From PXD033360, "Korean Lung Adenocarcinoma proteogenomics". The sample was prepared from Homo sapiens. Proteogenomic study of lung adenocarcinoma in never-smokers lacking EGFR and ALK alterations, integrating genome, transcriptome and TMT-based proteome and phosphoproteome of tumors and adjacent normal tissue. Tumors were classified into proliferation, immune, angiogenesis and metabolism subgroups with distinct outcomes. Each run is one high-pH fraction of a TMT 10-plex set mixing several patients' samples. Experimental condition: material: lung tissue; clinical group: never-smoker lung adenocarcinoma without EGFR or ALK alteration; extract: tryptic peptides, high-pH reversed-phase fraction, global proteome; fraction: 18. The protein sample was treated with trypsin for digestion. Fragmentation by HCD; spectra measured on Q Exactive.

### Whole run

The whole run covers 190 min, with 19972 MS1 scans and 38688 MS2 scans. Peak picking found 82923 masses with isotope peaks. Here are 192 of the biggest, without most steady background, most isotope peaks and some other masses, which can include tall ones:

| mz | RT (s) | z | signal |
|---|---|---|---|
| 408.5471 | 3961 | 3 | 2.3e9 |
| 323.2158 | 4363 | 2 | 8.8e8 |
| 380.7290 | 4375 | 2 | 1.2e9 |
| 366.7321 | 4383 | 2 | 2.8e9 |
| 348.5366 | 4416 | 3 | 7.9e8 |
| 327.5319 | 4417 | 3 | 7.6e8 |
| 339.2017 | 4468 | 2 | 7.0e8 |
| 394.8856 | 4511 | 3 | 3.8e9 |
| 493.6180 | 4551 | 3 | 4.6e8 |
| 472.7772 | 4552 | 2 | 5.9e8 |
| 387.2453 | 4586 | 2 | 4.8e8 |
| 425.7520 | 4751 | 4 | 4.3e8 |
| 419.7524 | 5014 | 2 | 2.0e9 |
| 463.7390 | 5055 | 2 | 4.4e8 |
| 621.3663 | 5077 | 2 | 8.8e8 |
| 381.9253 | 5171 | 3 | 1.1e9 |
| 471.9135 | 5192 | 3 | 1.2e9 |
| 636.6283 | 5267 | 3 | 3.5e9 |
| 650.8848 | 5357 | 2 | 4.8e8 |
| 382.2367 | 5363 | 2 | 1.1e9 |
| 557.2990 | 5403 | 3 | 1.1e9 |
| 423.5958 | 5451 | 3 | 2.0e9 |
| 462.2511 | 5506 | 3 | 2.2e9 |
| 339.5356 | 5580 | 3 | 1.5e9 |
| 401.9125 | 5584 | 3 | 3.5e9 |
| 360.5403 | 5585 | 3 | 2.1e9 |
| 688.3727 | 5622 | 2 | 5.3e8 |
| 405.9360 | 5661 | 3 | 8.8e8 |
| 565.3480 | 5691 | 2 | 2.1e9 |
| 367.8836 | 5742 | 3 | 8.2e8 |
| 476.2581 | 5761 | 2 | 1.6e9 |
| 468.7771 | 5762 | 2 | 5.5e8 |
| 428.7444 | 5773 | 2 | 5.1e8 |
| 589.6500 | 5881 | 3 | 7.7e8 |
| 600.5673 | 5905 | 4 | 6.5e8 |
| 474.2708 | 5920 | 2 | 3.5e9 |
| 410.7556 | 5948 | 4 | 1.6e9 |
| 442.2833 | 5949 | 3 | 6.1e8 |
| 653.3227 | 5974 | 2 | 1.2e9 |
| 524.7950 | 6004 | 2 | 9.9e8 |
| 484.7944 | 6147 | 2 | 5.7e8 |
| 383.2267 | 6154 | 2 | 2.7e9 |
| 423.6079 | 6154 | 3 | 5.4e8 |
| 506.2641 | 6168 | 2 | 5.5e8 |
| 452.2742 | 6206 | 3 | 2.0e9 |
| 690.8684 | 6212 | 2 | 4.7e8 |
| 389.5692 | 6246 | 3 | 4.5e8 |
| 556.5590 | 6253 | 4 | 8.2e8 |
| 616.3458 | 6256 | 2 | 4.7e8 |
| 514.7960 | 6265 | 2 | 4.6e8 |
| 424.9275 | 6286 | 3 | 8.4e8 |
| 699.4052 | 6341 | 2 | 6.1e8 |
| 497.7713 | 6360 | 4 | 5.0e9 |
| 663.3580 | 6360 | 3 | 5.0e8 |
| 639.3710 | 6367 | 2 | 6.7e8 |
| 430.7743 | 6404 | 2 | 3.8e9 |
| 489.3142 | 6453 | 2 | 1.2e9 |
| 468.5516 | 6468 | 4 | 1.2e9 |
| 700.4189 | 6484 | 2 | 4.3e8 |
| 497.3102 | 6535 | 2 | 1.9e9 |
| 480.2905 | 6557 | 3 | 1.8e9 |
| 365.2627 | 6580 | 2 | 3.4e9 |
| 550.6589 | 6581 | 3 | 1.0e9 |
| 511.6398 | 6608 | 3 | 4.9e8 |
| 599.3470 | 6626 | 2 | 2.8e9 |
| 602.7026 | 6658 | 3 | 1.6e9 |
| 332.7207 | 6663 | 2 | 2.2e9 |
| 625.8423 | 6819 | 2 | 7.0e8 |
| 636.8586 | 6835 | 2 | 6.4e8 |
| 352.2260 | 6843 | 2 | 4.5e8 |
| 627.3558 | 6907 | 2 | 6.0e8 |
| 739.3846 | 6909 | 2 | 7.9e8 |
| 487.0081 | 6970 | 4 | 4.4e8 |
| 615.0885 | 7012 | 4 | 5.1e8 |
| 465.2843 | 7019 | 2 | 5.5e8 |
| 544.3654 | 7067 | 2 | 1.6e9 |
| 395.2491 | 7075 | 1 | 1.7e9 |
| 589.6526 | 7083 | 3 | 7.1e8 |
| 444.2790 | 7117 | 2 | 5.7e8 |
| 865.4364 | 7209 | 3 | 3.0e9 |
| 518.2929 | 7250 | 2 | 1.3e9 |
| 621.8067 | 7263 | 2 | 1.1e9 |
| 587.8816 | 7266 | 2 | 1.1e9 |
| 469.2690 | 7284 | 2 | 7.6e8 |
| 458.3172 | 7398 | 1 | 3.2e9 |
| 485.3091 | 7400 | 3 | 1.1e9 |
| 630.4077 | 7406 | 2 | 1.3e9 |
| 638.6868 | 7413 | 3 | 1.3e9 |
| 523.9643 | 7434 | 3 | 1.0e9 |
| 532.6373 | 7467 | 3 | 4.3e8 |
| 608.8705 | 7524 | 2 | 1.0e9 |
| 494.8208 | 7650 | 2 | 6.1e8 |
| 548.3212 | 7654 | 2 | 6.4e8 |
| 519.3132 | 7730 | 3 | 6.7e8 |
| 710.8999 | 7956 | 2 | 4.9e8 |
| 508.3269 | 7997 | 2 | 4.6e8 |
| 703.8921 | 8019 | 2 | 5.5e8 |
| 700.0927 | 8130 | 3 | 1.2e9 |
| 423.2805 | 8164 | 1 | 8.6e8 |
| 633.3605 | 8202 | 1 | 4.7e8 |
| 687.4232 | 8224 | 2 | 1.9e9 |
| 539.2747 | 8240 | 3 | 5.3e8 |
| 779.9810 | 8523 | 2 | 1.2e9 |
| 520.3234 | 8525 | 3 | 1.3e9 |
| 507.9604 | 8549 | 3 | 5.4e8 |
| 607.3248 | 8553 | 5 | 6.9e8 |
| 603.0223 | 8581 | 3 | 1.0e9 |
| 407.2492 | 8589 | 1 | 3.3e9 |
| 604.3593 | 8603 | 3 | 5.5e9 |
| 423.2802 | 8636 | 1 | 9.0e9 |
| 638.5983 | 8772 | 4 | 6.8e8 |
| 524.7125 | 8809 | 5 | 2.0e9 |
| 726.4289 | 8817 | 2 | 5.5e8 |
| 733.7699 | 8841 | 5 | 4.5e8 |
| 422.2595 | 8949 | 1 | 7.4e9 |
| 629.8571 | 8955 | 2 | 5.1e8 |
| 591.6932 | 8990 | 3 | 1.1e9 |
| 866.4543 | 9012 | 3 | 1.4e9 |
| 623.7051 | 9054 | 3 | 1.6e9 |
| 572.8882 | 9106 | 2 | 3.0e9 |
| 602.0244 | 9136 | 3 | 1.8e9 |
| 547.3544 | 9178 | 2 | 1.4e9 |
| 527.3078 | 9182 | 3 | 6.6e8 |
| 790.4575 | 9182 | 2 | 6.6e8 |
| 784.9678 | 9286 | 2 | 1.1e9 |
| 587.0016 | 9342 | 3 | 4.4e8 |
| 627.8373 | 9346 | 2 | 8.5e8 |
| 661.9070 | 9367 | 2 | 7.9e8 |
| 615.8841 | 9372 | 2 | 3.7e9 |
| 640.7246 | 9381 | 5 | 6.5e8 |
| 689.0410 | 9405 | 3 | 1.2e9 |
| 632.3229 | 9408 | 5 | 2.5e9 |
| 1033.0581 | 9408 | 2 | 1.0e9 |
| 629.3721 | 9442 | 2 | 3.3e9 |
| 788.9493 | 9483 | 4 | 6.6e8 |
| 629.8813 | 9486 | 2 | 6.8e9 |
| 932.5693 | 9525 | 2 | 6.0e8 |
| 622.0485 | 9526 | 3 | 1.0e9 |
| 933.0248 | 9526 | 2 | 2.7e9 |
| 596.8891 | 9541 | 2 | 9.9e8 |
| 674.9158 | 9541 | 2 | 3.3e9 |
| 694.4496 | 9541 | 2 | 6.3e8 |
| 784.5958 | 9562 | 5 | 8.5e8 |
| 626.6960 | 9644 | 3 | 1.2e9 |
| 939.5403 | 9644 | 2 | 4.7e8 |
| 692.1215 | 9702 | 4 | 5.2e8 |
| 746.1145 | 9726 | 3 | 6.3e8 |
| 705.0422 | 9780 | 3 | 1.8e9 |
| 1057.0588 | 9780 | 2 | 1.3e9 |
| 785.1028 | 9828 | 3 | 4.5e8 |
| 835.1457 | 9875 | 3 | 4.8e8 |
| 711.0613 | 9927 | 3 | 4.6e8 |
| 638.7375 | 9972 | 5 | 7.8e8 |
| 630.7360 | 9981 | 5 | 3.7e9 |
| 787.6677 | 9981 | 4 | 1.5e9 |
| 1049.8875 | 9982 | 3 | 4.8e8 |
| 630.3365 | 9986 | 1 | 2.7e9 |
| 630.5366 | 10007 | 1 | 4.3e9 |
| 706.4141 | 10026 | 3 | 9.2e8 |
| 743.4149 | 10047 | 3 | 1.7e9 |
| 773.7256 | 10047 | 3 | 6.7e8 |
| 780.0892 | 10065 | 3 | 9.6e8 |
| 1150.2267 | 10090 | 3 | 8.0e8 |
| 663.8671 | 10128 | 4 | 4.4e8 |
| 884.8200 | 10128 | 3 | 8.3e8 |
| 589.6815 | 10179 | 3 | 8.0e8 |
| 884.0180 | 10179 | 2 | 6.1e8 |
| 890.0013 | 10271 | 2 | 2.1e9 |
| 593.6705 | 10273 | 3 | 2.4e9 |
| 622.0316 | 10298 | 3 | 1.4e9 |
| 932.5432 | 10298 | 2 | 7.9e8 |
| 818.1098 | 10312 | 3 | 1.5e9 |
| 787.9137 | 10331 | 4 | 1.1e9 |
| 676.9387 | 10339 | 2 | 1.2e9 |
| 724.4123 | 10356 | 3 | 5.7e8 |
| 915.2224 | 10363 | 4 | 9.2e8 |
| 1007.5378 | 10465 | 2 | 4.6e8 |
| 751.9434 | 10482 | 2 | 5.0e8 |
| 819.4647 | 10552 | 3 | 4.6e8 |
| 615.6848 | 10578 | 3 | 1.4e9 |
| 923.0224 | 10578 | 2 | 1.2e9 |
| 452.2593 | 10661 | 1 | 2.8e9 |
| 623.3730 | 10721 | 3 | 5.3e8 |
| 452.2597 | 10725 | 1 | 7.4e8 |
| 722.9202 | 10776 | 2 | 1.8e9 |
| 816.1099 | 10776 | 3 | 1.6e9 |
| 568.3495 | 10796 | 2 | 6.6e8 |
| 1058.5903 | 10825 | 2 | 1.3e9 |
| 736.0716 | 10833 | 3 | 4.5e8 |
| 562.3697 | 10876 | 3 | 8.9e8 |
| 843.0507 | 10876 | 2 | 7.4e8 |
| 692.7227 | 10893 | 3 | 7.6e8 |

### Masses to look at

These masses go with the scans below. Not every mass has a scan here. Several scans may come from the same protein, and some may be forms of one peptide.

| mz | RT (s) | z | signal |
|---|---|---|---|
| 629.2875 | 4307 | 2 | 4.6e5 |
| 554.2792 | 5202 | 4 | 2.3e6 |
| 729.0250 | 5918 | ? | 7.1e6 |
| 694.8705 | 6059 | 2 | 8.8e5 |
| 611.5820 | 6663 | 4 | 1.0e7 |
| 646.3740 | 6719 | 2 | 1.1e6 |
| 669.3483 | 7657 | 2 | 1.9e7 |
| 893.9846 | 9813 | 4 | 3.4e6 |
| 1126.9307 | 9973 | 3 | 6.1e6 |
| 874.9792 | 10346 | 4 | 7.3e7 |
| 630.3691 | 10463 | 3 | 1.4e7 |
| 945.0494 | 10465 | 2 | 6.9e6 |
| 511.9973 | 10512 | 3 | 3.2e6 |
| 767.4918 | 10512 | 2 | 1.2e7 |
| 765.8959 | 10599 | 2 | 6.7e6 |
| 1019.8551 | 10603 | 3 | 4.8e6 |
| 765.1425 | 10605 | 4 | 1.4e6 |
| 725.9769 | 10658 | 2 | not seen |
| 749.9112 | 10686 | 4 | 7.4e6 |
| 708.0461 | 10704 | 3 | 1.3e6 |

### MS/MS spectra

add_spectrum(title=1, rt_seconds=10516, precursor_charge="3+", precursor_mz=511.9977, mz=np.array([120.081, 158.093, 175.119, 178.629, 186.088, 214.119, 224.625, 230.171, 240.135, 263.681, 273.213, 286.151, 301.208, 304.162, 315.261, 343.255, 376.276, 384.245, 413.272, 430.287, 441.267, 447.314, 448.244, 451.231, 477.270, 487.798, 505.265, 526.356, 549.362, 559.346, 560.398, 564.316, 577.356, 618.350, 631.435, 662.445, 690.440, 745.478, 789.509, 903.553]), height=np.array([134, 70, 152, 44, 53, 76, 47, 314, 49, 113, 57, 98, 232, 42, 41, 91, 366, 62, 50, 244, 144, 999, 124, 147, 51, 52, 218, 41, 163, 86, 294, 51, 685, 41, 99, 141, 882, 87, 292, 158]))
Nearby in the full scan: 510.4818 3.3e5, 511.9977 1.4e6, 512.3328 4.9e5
Candidates:
* [+229.1629]-LSFLVNALAK[+229.1629] | confident, 99%
From: BPI fold-containing family B member 1 (BPIFB1, Q8TDL5)
Fragment annotation: 120.08 = imm F; 158.09 = internal NA-CO; 186.09 = internal NA; 214.12 = internal VN; 230.17 = whole tag; 315.26 = a1; 343.26 = b1; 376.28 = y1; 430.29 = b2; 447.31 = y2; 549.36 = a3; 559.35 = b3-H2O; 560.40 = y3; 577.36 = b3; 631.44 = y4; 662.45 = a4; 690.44 = b4; 745.48 = y5; 789.51 = b5; 903.55 = b6

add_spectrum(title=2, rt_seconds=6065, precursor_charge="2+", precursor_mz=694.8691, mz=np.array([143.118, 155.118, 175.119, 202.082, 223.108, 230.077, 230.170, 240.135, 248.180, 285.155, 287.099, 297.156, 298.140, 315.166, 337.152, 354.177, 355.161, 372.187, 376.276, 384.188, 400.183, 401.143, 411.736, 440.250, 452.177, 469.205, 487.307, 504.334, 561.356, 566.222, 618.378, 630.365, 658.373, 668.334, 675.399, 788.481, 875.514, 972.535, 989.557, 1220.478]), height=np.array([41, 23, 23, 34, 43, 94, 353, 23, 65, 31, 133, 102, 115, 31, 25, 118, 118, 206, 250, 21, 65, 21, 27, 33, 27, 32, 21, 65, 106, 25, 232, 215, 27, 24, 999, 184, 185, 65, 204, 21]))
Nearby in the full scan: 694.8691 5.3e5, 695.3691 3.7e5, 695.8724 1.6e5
Candidates:
* GGDGINSIGGGQK[+229.1629] | confident, 99%
From: Procollagen-lysine,2-oxoglutarate 5-dioxygenase 2 (PLOD2, O00469)
Fragment annotation: 202.08 = a3; 230.08 = b3; 230.17 = whole tag; 285.16 = internal GIN; 287.10 = b4; 297.16 = internal INS-H2O; 315.17 = internal INS; 372.19 = a5; 376.28 = y1; 400.18 = b5; 487.31 = y2-NH3; 504.33 = y2; 561.36 = y3; 618.38 = y4; 658.37 = y5-NH3; 675.40 = y5; 788.48 = y6; 875.51 = y7; 972.54 = y8-NH3; 989.56 = y8

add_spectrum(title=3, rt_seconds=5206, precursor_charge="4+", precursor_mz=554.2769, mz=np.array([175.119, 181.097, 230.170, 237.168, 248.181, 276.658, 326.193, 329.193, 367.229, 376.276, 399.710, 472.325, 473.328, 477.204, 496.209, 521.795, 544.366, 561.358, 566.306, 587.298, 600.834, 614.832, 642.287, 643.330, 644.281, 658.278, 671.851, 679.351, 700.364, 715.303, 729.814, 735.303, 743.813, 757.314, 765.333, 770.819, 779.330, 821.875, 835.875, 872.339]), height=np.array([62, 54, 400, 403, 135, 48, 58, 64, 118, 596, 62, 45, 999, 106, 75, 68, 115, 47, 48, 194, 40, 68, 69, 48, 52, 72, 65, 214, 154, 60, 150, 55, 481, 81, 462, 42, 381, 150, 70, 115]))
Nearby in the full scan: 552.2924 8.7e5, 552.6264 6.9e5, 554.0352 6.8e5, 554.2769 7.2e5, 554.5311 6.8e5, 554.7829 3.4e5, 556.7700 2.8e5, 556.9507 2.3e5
Candidates:
* [+229.1629]-HC[+57.0215]DDDGRTENGALAPK[+229.1629] | fairly confident, 90%
From: Zinc finger protein 24 (ZNF24, P17028)
Fragment annotation: 230.17 = whole tag; 237.17 = y2++; 367.23 = b1; 376.28 = y1; 473.33 = y2; 477.20 = b10+++; 496.21 = b11+++; 544.37 = y3; 642.29 = b3; 658.28 = b9++; 715.30 = b10++; 735.30 = b11-NH3++; 743.81 = b11++; 757.31 = b4; 770.82 = b12-NH3++; 779.33 = b12++; 835.88 = b13++; 872.34 = b5

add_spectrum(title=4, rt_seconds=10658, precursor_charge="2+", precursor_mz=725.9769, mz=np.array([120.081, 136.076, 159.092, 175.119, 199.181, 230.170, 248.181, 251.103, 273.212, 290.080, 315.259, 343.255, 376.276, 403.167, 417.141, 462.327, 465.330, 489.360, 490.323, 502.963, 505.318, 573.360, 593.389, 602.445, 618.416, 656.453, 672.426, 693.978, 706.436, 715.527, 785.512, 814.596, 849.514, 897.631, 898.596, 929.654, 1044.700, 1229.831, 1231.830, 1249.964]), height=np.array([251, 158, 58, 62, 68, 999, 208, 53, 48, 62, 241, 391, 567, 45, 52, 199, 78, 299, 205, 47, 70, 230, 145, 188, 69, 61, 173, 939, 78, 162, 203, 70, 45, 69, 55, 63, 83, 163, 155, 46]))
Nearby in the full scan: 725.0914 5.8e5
Candidates:
* [+229.1629]-LFM[+15.9949]VLLLK[+229.1629] | confident, 99%
From: Chloride intracellular channel protein 3 (CLIC3, O95833)
Fragment annotation: 120.08 = imm F; 230.17 = whole tag; 315.26 = a1; 343.26 = b1; 376.28 = y1; 462.33 = a2; 489.36 = y2; 490.32 = b2; 573.36 = b3-CH4SO; 602.45 = y3; 672.43 = b4-CH4SO; 693.98 = p-CH4SO++; 715.53 = y4; 785.51 = b5-CH4SO; 814.60 = y5; 849.51 = b5; 897.63 = y6-CH4SO; 898.60 = b6-CH4SO; 1044.70 = y7-CH4SO

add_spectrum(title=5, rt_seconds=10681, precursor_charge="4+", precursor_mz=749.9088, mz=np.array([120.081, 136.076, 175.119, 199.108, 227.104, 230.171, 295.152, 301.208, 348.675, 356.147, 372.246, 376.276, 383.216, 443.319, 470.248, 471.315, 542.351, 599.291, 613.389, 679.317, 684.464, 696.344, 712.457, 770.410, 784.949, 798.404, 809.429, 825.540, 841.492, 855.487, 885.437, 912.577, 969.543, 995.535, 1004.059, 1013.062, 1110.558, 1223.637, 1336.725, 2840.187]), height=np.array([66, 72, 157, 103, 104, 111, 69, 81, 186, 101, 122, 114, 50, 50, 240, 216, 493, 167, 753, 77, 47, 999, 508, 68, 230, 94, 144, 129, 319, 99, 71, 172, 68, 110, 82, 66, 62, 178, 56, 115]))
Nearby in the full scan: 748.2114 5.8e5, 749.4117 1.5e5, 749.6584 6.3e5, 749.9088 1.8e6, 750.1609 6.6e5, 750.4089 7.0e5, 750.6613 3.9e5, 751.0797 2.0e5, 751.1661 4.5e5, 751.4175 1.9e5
Candidates:
* [+229.1629]-AAVAAVLSPEEFM[+15.9949]VLLDSVLPESAHR | fairly confident, 90%
From: BPI fold-containing family B member 1 (BPIFB1, Q8TDL5)
Fragment annotation: 120.08 = imm F; 175.12 = y1; 199.11 = internal PE-CO; 227.10 = internal PE; 230.17 = whole tag; 295.15 = y2-NH3; 301.21 = b1; 348.68 = y6++; 356.15 = internal PEE; 372.25 = b2; 383.22 = y3; 443.32 = a3; 470.25 = y4; 471.32 = b3; 542.35 = b4; 599.29 = y5; 613.39 = b5; 679.32 = y6-NH3; 684.46 = a6; 696.34 = y6; 712.46 = b6; 809.43 = y7; 825.54 = b7; 912.58 = b8; 995.54 = y9; 1110.56 = y10; 1223.64 = y11; 1336.73 = y12

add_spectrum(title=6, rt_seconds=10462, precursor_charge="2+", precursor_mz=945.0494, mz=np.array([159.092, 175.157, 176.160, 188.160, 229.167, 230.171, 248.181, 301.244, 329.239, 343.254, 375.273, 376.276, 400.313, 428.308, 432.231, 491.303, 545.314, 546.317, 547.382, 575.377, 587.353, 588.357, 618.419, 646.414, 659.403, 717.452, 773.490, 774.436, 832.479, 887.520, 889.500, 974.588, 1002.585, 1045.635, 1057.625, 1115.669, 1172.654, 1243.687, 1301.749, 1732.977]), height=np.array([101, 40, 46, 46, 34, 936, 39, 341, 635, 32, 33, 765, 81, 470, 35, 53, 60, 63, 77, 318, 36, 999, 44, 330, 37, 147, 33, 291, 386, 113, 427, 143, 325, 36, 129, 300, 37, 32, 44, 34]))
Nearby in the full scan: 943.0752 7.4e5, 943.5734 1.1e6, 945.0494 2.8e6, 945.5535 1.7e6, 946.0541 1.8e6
Candidates:
* [+229.1629]-VVFAADGILWPDK[+229.1629] | confident, 99%
From: Procollagen-lysine,2-oxoglutarate 5-dioxygenase 2 (PLOD2, O00469)
Fragment annotation: 159.09 = imm W; 230.17 = whole tag; 301.24 = a1; 329.24 = b1; 376.28 = y1; 400.31 = a2; 428.31 = b2; 491.30 = y2; 547.38 = a3; 575.38 = b3; 588.36 = y3; 618.42 = a4; 646.41 = b4; 717.45 = b5; 774.44 = y4; 832.48 = b6; 887.52 = y5; 889.50 = b7; 974.59 = a8; 1002.59 = b8; 1057.63 = y7; 1115.67 = b9; 1172.65 = y8; 1243.69 = y9; 1301.75 = b10

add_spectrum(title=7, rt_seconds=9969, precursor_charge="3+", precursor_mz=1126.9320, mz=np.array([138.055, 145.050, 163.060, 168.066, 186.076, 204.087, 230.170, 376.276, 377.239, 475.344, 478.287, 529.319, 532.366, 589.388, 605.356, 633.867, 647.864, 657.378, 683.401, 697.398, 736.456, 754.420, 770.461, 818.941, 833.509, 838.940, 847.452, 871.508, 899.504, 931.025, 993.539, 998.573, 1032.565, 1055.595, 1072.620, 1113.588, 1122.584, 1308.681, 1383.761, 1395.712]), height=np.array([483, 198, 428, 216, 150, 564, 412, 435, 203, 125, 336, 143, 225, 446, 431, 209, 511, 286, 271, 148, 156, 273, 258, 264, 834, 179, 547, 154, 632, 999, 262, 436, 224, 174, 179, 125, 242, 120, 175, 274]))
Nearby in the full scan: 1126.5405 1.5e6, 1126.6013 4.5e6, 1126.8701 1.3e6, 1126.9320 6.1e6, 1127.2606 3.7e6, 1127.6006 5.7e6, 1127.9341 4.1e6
Candidates:
* [+229.1629]-VAEQLEVGM[+15.9949]VGVNEGLISSVEC[+57.0215]PFGGVK[+229.1629] | confident, 99%
From: Succinate-semialdehyde dehydrogenase, mitochondrial (ALDH5A1, P51649)
Fragment annotation: 230.17 = whole tag; 376.28 = y1; 475.34 = y2; 529.32 = b3; 532.37 = y3; 589.39 = y4; 657.38 = b4; 736.46 = y5; 770.46 = b5; 833.51 = y6; 871.51 = a6; 899.50 = b6; 993.54 = y7; 998.57 = b7; 1055.60 = b8; 1122.58 = y8; 1308.68 = y10; 1395.71 = y11

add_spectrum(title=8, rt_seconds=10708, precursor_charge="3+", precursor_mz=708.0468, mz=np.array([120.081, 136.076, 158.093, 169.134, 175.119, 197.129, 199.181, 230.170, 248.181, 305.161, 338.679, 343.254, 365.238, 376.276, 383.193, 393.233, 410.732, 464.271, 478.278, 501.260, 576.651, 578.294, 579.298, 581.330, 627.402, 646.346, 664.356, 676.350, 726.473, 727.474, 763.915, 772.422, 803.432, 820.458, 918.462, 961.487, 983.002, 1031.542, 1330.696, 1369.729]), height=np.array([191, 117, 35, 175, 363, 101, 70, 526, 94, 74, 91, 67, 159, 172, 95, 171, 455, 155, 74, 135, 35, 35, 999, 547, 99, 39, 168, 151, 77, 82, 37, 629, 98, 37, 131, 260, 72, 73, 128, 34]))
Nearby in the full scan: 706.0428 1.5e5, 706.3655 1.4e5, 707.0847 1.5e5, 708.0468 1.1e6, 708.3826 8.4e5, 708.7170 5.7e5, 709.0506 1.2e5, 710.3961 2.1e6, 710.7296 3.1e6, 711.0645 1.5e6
Candidates:
* [+229.1629]-YADPVADLLDRWGVFR | confident, 99%
From: CTD small phosphatase-like protein (CTDSPL, O15194)
Fragment annotation: 120.08 = imm F; 136.08 = imm Y; 158.09 = y1-NH3; 169.13 = internal PV-CO; 175.12 = y1; 197.13 = internal PV; 230.17 = whole tag; 305.16 = y2-NH3; 365.24 = a1; 383.19 = internal ADPV; 393.23 = b1; 410.73 = y6++; 464.27 = b2; 478.28 = y4; 579.30 = b3; 581.33 = y9++; 664.36 = y5; 676.35 = b4; 763.92 = y13-NH3++; 772.42 = y13++; 803.43 = y6-NH3; 820.46 = y6; 918.46 = y7-NH3; 961.49 = b7; 1031.54 = y8-NH3; 1330.70 = y11-NH3

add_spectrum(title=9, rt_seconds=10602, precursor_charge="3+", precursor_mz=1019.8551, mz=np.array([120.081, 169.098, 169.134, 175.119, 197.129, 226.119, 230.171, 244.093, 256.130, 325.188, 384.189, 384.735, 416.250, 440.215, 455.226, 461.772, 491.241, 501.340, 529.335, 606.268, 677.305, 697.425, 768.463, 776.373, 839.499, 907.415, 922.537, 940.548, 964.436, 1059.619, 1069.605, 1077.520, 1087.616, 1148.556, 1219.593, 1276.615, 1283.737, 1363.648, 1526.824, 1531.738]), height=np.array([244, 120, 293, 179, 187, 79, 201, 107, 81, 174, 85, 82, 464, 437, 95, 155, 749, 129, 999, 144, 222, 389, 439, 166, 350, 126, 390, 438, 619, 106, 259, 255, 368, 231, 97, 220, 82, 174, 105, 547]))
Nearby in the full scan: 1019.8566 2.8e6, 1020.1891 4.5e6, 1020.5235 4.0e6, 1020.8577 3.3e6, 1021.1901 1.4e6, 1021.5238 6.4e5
Candidates:
* [+229.1629]-WLPAAATFPVQDPASGAALGMVADC[+57.0215]GVR | confident, 99%
From: Succinate-semialdehyde dehydrogenase, mitochondrial (ALDH5A1, P51649)
Fragment annotation: 120.08 = imm F; 169.10 = internal PA; 169.13 = internal PV-CO; 175.12 = y1; 197.13 = internal PV; 230.17 = whole tag; 244.09 = internal QD; 256.13 = internal PAS; 325.19 = internal PVQ; 384.19 = internal PASGA; 416.25 = b1; 440.22 = internal PVQD; 455.23 = internal PASGAA; 491.24 = y4; 501.34 = a2; 529.34 = b2; 606.27 = y5; 677.31 = y6; 697.43 = b4; 768.46 = b5; 776.37 = y7; 839.50 = b6; 907.42 = y8; 922.54 = b7-H2O; 940.55 = b7; 964.44 = y9; 1059.62 = a8; 1069.61 = b8-H2O; 1077.52 = y10; 1087.62 = b8; 1148.56 = y11; 1219.59 = y12; 1276.62 = y13; 1283.74 = b10; 1363.65 = y14; 1526.82 = b12; 1531.74 = y16

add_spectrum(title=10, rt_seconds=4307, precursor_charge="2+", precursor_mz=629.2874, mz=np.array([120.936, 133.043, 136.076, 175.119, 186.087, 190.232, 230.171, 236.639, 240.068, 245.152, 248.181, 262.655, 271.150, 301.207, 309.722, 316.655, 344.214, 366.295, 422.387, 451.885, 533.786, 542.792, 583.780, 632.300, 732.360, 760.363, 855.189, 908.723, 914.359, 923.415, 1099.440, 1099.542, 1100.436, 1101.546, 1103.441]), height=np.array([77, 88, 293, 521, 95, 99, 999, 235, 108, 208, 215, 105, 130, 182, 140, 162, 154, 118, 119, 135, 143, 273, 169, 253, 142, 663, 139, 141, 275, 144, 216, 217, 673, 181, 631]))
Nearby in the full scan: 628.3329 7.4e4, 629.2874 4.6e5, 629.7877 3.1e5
Candidates:
* [+229.1629]-NQC[+57.0215]QYC[+57.0215]R | leaning, 65%
* none of these | doubtful, 35%
From: COUP transcription factor 2 (NR2F2, P24468) (or a close relative), if the peptide is right
Fragment annotation: 133.04 = imm C(cam); 136.08 = imm Y; 175.12 = y1; 230.17 = whole tag; 344.21 = b1; 632.30 = b3; 732.36 = a4; 760.36 = b4; 914.36 = y6; 923.42 = b5

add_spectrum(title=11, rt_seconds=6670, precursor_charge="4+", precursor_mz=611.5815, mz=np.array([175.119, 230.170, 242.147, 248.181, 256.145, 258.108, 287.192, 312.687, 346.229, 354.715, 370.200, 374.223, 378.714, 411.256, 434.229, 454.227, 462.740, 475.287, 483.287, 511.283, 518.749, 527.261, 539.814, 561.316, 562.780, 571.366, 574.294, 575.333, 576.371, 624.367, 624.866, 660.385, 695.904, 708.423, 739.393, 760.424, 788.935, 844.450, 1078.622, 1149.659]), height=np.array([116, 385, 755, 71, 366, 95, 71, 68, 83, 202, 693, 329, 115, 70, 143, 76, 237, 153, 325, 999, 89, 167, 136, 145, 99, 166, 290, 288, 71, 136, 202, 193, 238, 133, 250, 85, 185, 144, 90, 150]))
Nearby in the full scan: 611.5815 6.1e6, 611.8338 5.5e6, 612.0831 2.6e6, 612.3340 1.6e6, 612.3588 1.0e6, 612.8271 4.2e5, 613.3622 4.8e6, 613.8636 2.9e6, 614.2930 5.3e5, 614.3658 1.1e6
Candidates:
* [+229.1629]-GSHLDQGEAAVAFK[+229.1629]PTSNR | confident, 99%
From: Epidermal growth factor receptor kinase substrate 8 (EPS8, Q12929)
Fragment annotation: 175.12 = y1; 230.17 = whole tag; 242.15 = internal AAV; 256.15 = b3++; 258.11 = internal GEA; 287.19 = b1; 312.69 = b4++; 346.23 = a2; 370.20 = b5++; 374.22 = b2; 434.23 = b6++; 454.23 = b7-NH3++; 462.74 = b7++; 483.29 = a3; 511.28 = b3; 518.75 = b8-NH3++; 527.26 = b8++; 539.81 = y7++; 562.78 = b9++; 574.29 = y5; 575.33 = y8++; 576.37 = internal AFK[+229.1629]; 624.37 = b4; 624.87 = y9++; 660.39 = y10++; 695.90 = y11++; 739.39 = b5; 760.42 = y12++; 788.94 = y13++; 844.45 = y14-NH3++; 1078.62 = y7; 1149.66 = y8

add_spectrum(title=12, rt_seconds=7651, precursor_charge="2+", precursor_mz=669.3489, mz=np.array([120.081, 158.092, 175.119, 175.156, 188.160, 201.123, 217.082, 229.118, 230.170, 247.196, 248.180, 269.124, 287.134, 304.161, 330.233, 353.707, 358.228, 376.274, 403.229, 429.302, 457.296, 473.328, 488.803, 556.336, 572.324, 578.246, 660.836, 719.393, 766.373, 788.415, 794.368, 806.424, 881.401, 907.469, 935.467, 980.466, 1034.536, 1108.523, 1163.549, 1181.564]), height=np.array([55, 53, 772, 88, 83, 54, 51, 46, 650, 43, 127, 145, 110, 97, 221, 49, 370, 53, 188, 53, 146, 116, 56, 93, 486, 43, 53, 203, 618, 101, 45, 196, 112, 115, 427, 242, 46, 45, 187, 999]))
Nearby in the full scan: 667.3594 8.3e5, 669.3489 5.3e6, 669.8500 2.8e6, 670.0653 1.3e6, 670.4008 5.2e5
Candidates:
* [+229.1629]-QVDFSEVER | confident, 99%
From: Plasminogen activator inhibitor 1 (SERPINE1, P05121)
Fragment annotation: 120.08 = imm F; 158.09 = y1-NH3; 175.12 = y1; 201.12 = internal EV-CO; 217.08 = internal SE; 229.12 = internal EV; 230.17 = whole tag; 287.13 = y2-NH3; 304.16 = y2; 330.23 = a1; 358.23 = b1; 403.23 = y3; 429.30 = a2; 457.30 = b2; 572.32 = b3; 660.84 = p-NH3++; 719.39 = b4; 766.37 = y6; 788.42 = b5-H2O; 806.42 = b5; 881.40 = y7; 907.47 = a6; 935.47 = b6; 980.47 = y8; 1034.54 = b7

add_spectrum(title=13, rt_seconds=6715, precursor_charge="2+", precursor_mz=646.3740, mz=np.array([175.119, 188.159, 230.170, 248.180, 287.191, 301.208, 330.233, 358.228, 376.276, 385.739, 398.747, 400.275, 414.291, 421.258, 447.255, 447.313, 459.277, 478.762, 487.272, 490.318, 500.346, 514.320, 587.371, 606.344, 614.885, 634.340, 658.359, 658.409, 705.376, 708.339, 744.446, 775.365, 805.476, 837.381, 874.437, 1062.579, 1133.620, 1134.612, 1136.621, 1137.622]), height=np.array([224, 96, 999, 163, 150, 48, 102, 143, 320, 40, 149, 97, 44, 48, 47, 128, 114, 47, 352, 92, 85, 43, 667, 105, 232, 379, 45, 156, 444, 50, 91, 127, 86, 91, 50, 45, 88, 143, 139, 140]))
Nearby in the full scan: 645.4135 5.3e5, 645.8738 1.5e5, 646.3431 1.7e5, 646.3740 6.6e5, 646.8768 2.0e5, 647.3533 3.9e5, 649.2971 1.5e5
Candidates:
* [+229.1629]-GAEFAPNK[+229.1629] | confident, 99%
From: Non-POU domain-containing octamer-binding protein (NONO, Q15233)
Fragment annotation: 230.17 = whole tag; 287.19 = b1; 330.23 = a2; 358.23 = b2; 376.28 = y1; 459.28 = a3; 487.27 = b3; 490.32 = y2; 587.37 = y3; 606.34 = a4; 634.34 = b4; 658.41 = y4; 705.38 = b5; 805.48 = y5

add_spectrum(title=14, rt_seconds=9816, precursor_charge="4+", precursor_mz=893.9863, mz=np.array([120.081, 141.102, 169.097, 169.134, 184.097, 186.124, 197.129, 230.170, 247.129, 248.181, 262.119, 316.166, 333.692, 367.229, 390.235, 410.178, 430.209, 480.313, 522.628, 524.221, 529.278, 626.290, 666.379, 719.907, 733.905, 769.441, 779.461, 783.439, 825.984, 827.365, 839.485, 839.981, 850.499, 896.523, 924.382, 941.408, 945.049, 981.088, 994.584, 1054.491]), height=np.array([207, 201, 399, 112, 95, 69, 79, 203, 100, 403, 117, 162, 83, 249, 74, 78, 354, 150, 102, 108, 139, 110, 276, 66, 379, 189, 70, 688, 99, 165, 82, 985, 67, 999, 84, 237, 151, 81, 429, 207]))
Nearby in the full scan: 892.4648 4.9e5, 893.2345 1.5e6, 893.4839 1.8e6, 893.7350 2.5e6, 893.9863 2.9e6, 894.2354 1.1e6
Candidates:
* [+229.1629]-HLEGISDEDIIN[+0.9840]ITLPTGVPILLELDENLR with an M+1 precursor | tentative, 50%
* none of these | tentative, 50%
From: Bisphosphoglycerate mutase (BPGM, P07738), if the peptide is right
Fragment annotation: 230.17 = whole tag; 333.69 = b4++; 367.23 = b1; 390.24 = b5++; 480.31 = b2; 666.38 = b4; 779.46 = b5; 839.98 = y15++; 896.52 = y16++; 994.58 = y18-H2O++

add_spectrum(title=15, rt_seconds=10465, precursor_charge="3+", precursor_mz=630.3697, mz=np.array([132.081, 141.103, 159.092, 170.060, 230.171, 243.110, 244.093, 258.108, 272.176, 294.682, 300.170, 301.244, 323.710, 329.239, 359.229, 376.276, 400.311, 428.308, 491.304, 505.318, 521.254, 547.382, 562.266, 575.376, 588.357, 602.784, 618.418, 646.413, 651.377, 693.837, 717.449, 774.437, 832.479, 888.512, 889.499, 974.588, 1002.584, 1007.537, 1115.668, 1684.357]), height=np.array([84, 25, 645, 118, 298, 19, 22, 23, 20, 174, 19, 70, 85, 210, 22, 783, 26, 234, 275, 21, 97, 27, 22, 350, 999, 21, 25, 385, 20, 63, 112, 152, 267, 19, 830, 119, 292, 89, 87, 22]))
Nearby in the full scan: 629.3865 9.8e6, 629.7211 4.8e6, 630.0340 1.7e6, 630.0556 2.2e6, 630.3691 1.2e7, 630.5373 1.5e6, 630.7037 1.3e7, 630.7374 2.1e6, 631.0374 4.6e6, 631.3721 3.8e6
Same neutral mass as scan 6, at another charge and at about the same time. Shared peaks include that scan's b6, b7, b8, b9, y1, y2, y3 and y4.
Candidates:
* [+229.1629]-VVFAADGILWPDK[+229.1629] | confident, 99%
From: Procollagen-lysine,2-oxoglutarate 5-dioxygenase 2 (PLOD2, O00469)
Fragment annotation: 159.09 = imm W; 230.17 = whole tag; 244.09 = internal ADG; 258.11 = internal AAD; 272.18 = internal LW-CO; 294.68 = y3++; 300.17 = internal LW; 301.24 = a1; 329.24 = b1; 376.28 = y1; 400.31 = a2; 428.31 = b2; 491.30 = y2; 547.38 = a3; 575.38 = b3; 588.36 = y3; 618.42 = a4; 646.41 = b4; 717.45 = b5; 774.44 = y4; 832.48 = b6; 889.50 = b7; 974.59 = a8; 1002.58 = b8; 1115.67 = b9

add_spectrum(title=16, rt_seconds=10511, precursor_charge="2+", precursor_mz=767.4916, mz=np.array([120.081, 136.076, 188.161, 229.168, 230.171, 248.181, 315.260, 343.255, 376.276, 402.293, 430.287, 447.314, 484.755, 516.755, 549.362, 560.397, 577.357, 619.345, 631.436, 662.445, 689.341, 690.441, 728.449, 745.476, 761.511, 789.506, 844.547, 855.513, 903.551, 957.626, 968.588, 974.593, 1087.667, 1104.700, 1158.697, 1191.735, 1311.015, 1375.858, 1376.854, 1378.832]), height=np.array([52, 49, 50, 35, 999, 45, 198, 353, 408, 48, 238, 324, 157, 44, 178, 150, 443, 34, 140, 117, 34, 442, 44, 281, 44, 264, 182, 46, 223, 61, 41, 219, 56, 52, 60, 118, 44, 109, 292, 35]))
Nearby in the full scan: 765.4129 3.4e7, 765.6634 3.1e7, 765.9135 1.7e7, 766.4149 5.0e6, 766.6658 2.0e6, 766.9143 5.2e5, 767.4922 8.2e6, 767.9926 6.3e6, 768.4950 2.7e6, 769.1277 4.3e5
The same neutral mass as scan 1, in a different charge state and at about the same time. Recurring here: scan 1's b4, b5, b6, y1, y2, y3, y4 and y5.
Candidates:
* [+229.1629]-LSFLVNALAK[+229.1629] | confident, 99%
From: BPI fold-containing family B member 1 (BPIFB1, Q8TDL5)
Fragment annotation: 120.08 = imm F; 230.17 = whole tag; 315.26 = a1; 343.26 = b1; 376.28 = y1; 402.29 = a2; 430.29 = b2; 447.31 = y2; 549.36 = a3; 560.40 = y3; 577.36 = b3; 631.44 = y4; 662.45 = a4; 690.44 = b4; 728.45 = y5-NH3; 745.48 = y5; 761.51 = a5; 789.51 = b5; 844.55 = y6; 903.55 = b6; 957.63 = y7; 974.59 = b7; 1087.67 = b8; 1104.70 = y8; 1191.74 = y9

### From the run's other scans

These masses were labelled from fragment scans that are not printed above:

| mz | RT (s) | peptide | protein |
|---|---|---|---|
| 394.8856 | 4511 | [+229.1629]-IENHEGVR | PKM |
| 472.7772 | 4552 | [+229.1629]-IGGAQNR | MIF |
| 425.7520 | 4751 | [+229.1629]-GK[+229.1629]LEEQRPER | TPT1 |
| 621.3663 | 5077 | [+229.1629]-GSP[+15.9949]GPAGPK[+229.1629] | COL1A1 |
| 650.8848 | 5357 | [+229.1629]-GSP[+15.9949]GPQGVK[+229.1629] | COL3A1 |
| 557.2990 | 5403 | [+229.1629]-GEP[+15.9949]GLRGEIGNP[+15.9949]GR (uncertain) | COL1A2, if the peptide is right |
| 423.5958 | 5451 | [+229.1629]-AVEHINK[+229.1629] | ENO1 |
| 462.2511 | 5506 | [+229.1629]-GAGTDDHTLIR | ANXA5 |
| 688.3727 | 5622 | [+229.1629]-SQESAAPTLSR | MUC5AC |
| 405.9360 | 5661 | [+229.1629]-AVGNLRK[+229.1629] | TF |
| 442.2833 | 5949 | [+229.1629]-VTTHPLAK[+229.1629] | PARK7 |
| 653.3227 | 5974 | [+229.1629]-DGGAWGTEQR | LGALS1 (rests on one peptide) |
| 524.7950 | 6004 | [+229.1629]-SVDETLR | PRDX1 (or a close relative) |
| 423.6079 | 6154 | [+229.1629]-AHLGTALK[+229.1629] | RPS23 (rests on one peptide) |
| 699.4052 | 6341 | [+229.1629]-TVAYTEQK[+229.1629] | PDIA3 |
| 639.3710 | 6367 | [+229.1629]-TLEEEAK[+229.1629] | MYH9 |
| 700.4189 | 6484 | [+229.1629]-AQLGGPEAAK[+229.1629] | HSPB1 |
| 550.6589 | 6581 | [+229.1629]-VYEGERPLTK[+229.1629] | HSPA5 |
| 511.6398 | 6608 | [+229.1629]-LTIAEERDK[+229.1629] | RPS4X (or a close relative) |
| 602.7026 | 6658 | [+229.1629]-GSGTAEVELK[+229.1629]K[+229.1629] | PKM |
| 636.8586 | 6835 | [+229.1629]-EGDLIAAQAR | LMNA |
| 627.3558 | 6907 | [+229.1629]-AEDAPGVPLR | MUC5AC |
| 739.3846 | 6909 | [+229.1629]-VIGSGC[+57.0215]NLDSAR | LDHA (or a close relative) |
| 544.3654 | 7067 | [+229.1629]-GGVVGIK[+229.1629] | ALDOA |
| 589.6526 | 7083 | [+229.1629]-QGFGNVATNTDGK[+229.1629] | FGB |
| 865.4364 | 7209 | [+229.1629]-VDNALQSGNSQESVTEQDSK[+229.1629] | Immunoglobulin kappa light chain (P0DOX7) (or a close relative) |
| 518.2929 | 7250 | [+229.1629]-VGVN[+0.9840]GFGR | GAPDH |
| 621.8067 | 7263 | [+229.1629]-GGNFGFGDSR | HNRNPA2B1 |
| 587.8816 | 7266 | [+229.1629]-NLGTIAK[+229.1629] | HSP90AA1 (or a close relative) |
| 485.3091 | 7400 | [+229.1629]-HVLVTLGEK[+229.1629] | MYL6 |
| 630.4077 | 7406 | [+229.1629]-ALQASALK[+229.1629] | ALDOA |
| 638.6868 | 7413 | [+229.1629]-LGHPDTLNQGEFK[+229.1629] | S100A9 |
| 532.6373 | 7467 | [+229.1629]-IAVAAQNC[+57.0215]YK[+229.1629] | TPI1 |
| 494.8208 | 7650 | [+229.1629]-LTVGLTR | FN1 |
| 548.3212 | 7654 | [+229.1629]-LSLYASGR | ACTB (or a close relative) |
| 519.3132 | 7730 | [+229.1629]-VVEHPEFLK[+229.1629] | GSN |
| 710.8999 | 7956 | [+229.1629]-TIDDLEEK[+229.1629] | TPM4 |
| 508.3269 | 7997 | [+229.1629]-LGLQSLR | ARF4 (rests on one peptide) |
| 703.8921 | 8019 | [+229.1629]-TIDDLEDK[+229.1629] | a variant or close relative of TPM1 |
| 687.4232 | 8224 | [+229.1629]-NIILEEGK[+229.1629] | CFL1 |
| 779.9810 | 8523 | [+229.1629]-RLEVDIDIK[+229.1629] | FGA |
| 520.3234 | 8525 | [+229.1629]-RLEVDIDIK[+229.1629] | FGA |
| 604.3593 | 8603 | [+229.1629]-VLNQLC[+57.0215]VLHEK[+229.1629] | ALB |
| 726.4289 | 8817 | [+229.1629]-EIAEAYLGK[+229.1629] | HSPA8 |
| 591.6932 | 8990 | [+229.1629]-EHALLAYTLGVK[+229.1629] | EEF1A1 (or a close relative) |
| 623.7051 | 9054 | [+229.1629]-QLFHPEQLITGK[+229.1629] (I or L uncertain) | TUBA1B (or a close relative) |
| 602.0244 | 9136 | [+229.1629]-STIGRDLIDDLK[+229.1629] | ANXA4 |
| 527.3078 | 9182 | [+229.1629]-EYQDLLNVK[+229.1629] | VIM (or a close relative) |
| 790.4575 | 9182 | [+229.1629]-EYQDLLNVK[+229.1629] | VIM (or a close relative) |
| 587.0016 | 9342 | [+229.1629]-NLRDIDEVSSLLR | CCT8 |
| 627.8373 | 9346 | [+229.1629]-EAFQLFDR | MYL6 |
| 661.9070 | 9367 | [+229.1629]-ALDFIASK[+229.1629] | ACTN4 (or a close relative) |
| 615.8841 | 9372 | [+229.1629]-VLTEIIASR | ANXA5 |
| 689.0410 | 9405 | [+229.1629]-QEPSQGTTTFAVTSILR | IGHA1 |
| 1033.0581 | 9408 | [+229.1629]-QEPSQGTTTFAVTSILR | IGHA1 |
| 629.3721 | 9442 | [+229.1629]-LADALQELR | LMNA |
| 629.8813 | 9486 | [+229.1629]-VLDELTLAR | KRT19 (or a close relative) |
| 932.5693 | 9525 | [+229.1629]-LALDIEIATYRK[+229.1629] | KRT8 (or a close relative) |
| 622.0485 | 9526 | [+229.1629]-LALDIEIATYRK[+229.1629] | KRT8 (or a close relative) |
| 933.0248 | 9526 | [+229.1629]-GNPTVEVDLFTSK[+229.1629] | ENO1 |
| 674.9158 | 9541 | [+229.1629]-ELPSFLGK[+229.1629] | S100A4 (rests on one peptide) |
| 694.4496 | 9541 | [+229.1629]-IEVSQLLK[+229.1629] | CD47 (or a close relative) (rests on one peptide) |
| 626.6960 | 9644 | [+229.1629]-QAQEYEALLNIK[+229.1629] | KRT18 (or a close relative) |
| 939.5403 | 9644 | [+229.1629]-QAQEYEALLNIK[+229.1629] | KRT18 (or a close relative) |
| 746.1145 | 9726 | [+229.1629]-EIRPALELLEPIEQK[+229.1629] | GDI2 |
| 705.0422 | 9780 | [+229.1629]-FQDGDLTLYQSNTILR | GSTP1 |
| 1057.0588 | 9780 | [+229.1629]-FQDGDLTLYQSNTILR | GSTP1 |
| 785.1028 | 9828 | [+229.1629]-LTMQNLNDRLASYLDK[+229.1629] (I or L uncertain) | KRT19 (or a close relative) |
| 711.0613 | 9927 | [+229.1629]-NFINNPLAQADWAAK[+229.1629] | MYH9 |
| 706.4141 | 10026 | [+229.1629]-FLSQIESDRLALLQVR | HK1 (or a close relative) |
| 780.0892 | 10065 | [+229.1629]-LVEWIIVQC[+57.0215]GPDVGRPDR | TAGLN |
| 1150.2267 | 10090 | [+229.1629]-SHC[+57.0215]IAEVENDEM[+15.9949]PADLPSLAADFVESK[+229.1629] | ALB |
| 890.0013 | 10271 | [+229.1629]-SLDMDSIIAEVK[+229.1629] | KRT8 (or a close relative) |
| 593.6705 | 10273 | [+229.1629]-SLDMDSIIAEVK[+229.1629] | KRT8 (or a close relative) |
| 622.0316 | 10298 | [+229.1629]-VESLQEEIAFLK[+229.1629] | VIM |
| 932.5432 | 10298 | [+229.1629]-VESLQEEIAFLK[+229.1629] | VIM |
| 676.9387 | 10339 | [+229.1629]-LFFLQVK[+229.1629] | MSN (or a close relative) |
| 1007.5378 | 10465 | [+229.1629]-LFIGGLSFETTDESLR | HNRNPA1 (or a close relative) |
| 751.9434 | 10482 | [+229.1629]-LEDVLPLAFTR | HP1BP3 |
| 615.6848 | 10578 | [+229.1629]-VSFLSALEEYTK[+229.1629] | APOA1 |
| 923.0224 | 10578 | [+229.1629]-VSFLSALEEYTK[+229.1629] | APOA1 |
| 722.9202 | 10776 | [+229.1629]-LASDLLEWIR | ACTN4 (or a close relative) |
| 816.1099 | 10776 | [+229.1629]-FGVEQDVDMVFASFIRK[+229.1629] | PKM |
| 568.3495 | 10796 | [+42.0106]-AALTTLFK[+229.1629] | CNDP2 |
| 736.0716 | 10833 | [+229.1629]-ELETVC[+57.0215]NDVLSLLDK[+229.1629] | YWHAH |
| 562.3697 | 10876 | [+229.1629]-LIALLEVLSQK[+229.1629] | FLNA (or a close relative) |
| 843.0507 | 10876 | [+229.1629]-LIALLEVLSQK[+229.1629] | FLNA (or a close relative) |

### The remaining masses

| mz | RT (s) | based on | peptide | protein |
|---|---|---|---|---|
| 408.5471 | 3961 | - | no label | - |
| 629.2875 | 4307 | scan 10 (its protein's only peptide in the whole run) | [+229.1629]-NQC[+57.0215]QYC[+57.0215]R (uncertain) | NR2F2 (or a close relative), if the peptide is right (rests on one peptide) |
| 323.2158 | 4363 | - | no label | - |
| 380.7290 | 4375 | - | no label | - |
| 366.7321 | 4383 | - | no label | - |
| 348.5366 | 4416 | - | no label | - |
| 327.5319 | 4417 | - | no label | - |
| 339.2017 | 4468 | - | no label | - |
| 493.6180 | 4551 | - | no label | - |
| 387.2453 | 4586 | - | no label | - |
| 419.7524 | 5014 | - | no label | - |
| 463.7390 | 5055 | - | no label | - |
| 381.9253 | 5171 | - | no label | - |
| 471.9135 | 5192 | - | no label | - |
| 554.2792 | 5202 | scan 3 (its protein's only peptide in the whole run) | [+229.1629]-HC[+57.0215]DDDGRTENGALAPK[+229.1629] | ZNF24 (rests on one peptide) |
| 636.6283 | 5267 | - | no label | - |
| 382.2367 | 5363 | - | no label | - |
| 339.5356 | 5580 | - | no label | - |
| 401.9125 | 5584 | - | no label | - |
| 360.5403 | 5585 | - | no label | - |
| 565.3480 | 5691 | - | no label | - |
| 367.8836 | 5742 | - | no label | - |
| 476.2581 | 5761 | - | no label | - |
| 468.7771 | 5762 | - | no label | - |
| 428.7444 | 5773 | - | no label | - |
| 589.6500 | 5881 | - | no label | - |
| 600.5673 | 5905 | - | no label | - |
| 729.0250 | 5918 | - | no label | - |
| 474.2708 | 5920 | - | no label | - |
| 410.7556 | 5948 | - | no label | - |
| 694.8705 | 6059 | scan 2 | GGDGINSIGGGQK[+229.1629] | PLOD2 |
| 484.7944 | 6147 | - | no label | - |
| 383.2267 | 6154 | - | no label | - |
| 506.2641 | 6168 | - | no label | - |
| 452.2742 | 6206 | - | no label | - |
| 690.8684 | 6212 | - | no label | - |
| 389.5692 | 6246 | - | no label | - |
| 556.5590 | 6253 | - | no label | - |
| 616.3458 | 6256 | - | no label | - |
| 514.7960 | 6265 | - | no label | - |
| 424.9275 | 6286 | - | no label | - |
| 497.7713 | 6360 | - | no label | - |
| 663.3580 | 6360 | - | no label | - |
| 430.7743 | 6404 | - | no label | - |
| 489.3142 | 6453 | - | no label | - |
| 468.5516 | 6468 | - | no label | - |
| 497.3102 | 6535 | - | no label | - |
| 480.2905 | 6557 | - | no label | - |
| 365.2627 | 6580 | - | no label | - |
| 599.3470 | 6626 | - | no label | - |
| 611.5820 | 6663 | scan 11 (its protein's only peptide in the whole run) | [+229.1629]-GSHLDQGEAAVAFK[+229.1629]PTSNR | EPS8 (rests on one peptide) |
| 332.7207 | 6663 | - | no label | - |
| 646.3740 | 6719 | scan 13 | [+229.1629]-GAEFAPNK[+229.1629] | NONO |
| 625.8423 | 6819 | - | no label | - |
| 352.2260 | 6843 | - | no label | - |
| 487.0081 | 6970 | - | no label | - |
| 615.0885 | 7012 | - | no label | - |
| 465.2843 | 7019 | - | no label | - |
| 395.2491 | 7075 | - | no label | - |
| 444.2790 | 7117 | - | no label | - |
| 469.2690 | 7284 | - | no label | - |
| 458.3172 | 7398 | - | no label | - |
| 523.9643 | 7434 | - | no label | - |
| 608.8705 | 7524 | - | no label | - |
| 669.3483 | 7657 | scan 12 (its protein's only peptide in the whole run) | [+229.1629]-QVDFSEVER | SERPINE1 (rests on one peptide) |
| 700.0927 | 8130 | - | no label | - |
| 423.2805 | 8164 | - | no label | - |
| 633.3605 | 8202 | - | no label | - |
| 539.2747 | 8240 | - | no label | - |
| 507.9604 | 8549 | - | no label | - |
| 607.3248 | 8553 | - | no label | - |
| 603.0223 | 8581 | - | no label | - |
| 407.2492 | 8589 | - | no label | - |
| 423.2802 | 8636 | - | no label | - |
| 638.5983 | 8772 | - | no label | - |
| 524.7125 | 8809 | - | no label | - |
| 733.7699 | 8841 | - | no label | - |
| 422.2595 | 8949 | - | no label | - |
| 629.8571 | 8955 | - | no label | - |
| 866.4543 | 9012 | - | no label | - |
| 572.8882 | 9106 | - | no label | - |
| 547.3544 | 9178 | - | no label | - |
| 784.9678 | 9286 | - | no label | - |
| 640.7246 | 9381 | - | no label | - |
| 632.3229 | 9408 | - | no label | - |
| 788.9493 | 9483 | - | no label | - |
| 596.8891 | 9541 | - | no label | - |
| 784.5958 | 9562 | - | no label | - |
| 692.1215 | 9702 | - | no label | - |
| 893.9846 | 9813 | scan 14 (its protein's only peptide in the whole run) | [+229.1629]-HLEGISDEDIIN[+0.9840]ITLPTGVPILLELDENLR with an M+1 precursor (only a guess) | BPGM, if the peptide is right (rests on one peptide) |
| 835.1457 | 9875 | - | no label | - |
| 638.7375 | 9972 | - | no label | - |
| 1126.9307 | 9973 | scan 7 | [+229.1629]-VAEQLEVGM[+15.9949]VGVNEGLISSVEC[+57.0215]PFGGVK[+229.1629] | ALDH5A1 |
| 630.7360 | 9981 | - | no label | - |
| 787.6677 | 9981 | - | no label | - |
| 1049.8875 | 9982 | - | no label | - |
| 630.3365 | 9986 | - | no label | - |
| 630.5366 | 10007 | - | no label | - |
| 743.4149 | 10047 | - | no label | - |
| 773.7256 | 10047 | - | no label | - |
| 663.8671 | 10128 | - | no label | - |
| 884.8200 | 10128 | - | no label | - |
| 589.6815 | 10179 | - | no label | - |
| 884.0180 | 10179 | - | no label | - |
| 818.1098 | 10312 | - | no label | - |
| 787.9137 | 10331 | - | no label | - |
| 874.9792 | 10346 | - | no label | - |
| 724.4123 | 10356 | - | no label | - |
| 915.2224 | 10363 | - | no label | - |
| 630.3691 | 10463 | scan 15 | [+229.1629]-VVFAADGILWPDK[+229.1629] | PLOD2 |
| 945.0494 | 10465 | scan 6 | [+229.1629]-VVFAADGILWPDK[+229.1629] | PLOD2 |
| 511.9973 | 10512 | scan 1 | [+229.1629]-LSFLVNALAK[+229.1629] | BPIFB1 |
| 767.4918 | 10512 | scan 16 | [+229.1629]-LSFLVNALAK[+229.1629] | BPIFB1 |
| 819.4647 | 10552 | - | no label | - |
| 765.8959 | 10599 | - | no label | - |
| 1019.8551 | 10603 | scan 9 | [+229.1629]-WLPAAATFPVQDPASGAALGMVADC[+57.0215]GVR | ALDH5A1 |
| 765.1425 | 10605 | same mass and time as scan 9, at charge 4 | [+229.1629]-WLPAAATFPVQDPASGAALGMVADC[+57.0215]GVR | ALDH5A1 |
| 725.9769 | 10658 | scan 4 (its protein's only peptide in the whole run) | [+229.1629]-LFM[+15.9949]VLLLK[+229.1629] | CLIC3 (rests on one peptide) |
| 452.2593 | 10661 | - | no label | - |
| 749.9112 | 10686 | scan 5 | [+229.1629]-AAVAAVLSPEEFM[+15.9949]VLLDSVLPESAHR | BPIFB1 |
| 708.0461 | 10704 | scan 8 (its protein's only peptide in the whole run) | [+229.1629]-YADPVADLLDRWGVFR | CTDSPL (rests on one peptide) |
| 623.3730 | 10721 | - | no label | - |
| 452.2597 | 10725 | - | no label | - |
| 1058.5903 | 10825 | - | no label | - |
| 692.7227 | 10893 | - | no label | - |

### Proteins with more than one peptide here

- Scans 1, 5 and 16: 2 peptides of BPI fold-containing family B member 1 (BPIFB1, Q8TDL5). These scans cover residues 173-182 and 291-316 of its 484 residues.
- Scans 2, 6 and 15: 2 peptides of Procollagen-lysine,2-oxoglutarate 5-dioxygenase 2 (PLOD2, O00469). These scans cover residues 77-89 and 136-148 of its 737 residues.
- Scans 7 and 9: 2 peptides of Succinate-semialdehyde dehydrogenase, mitochondrial (ALDH5A1, P51649). These scans cover residues 69-96 and 481-508 of its 535 residues.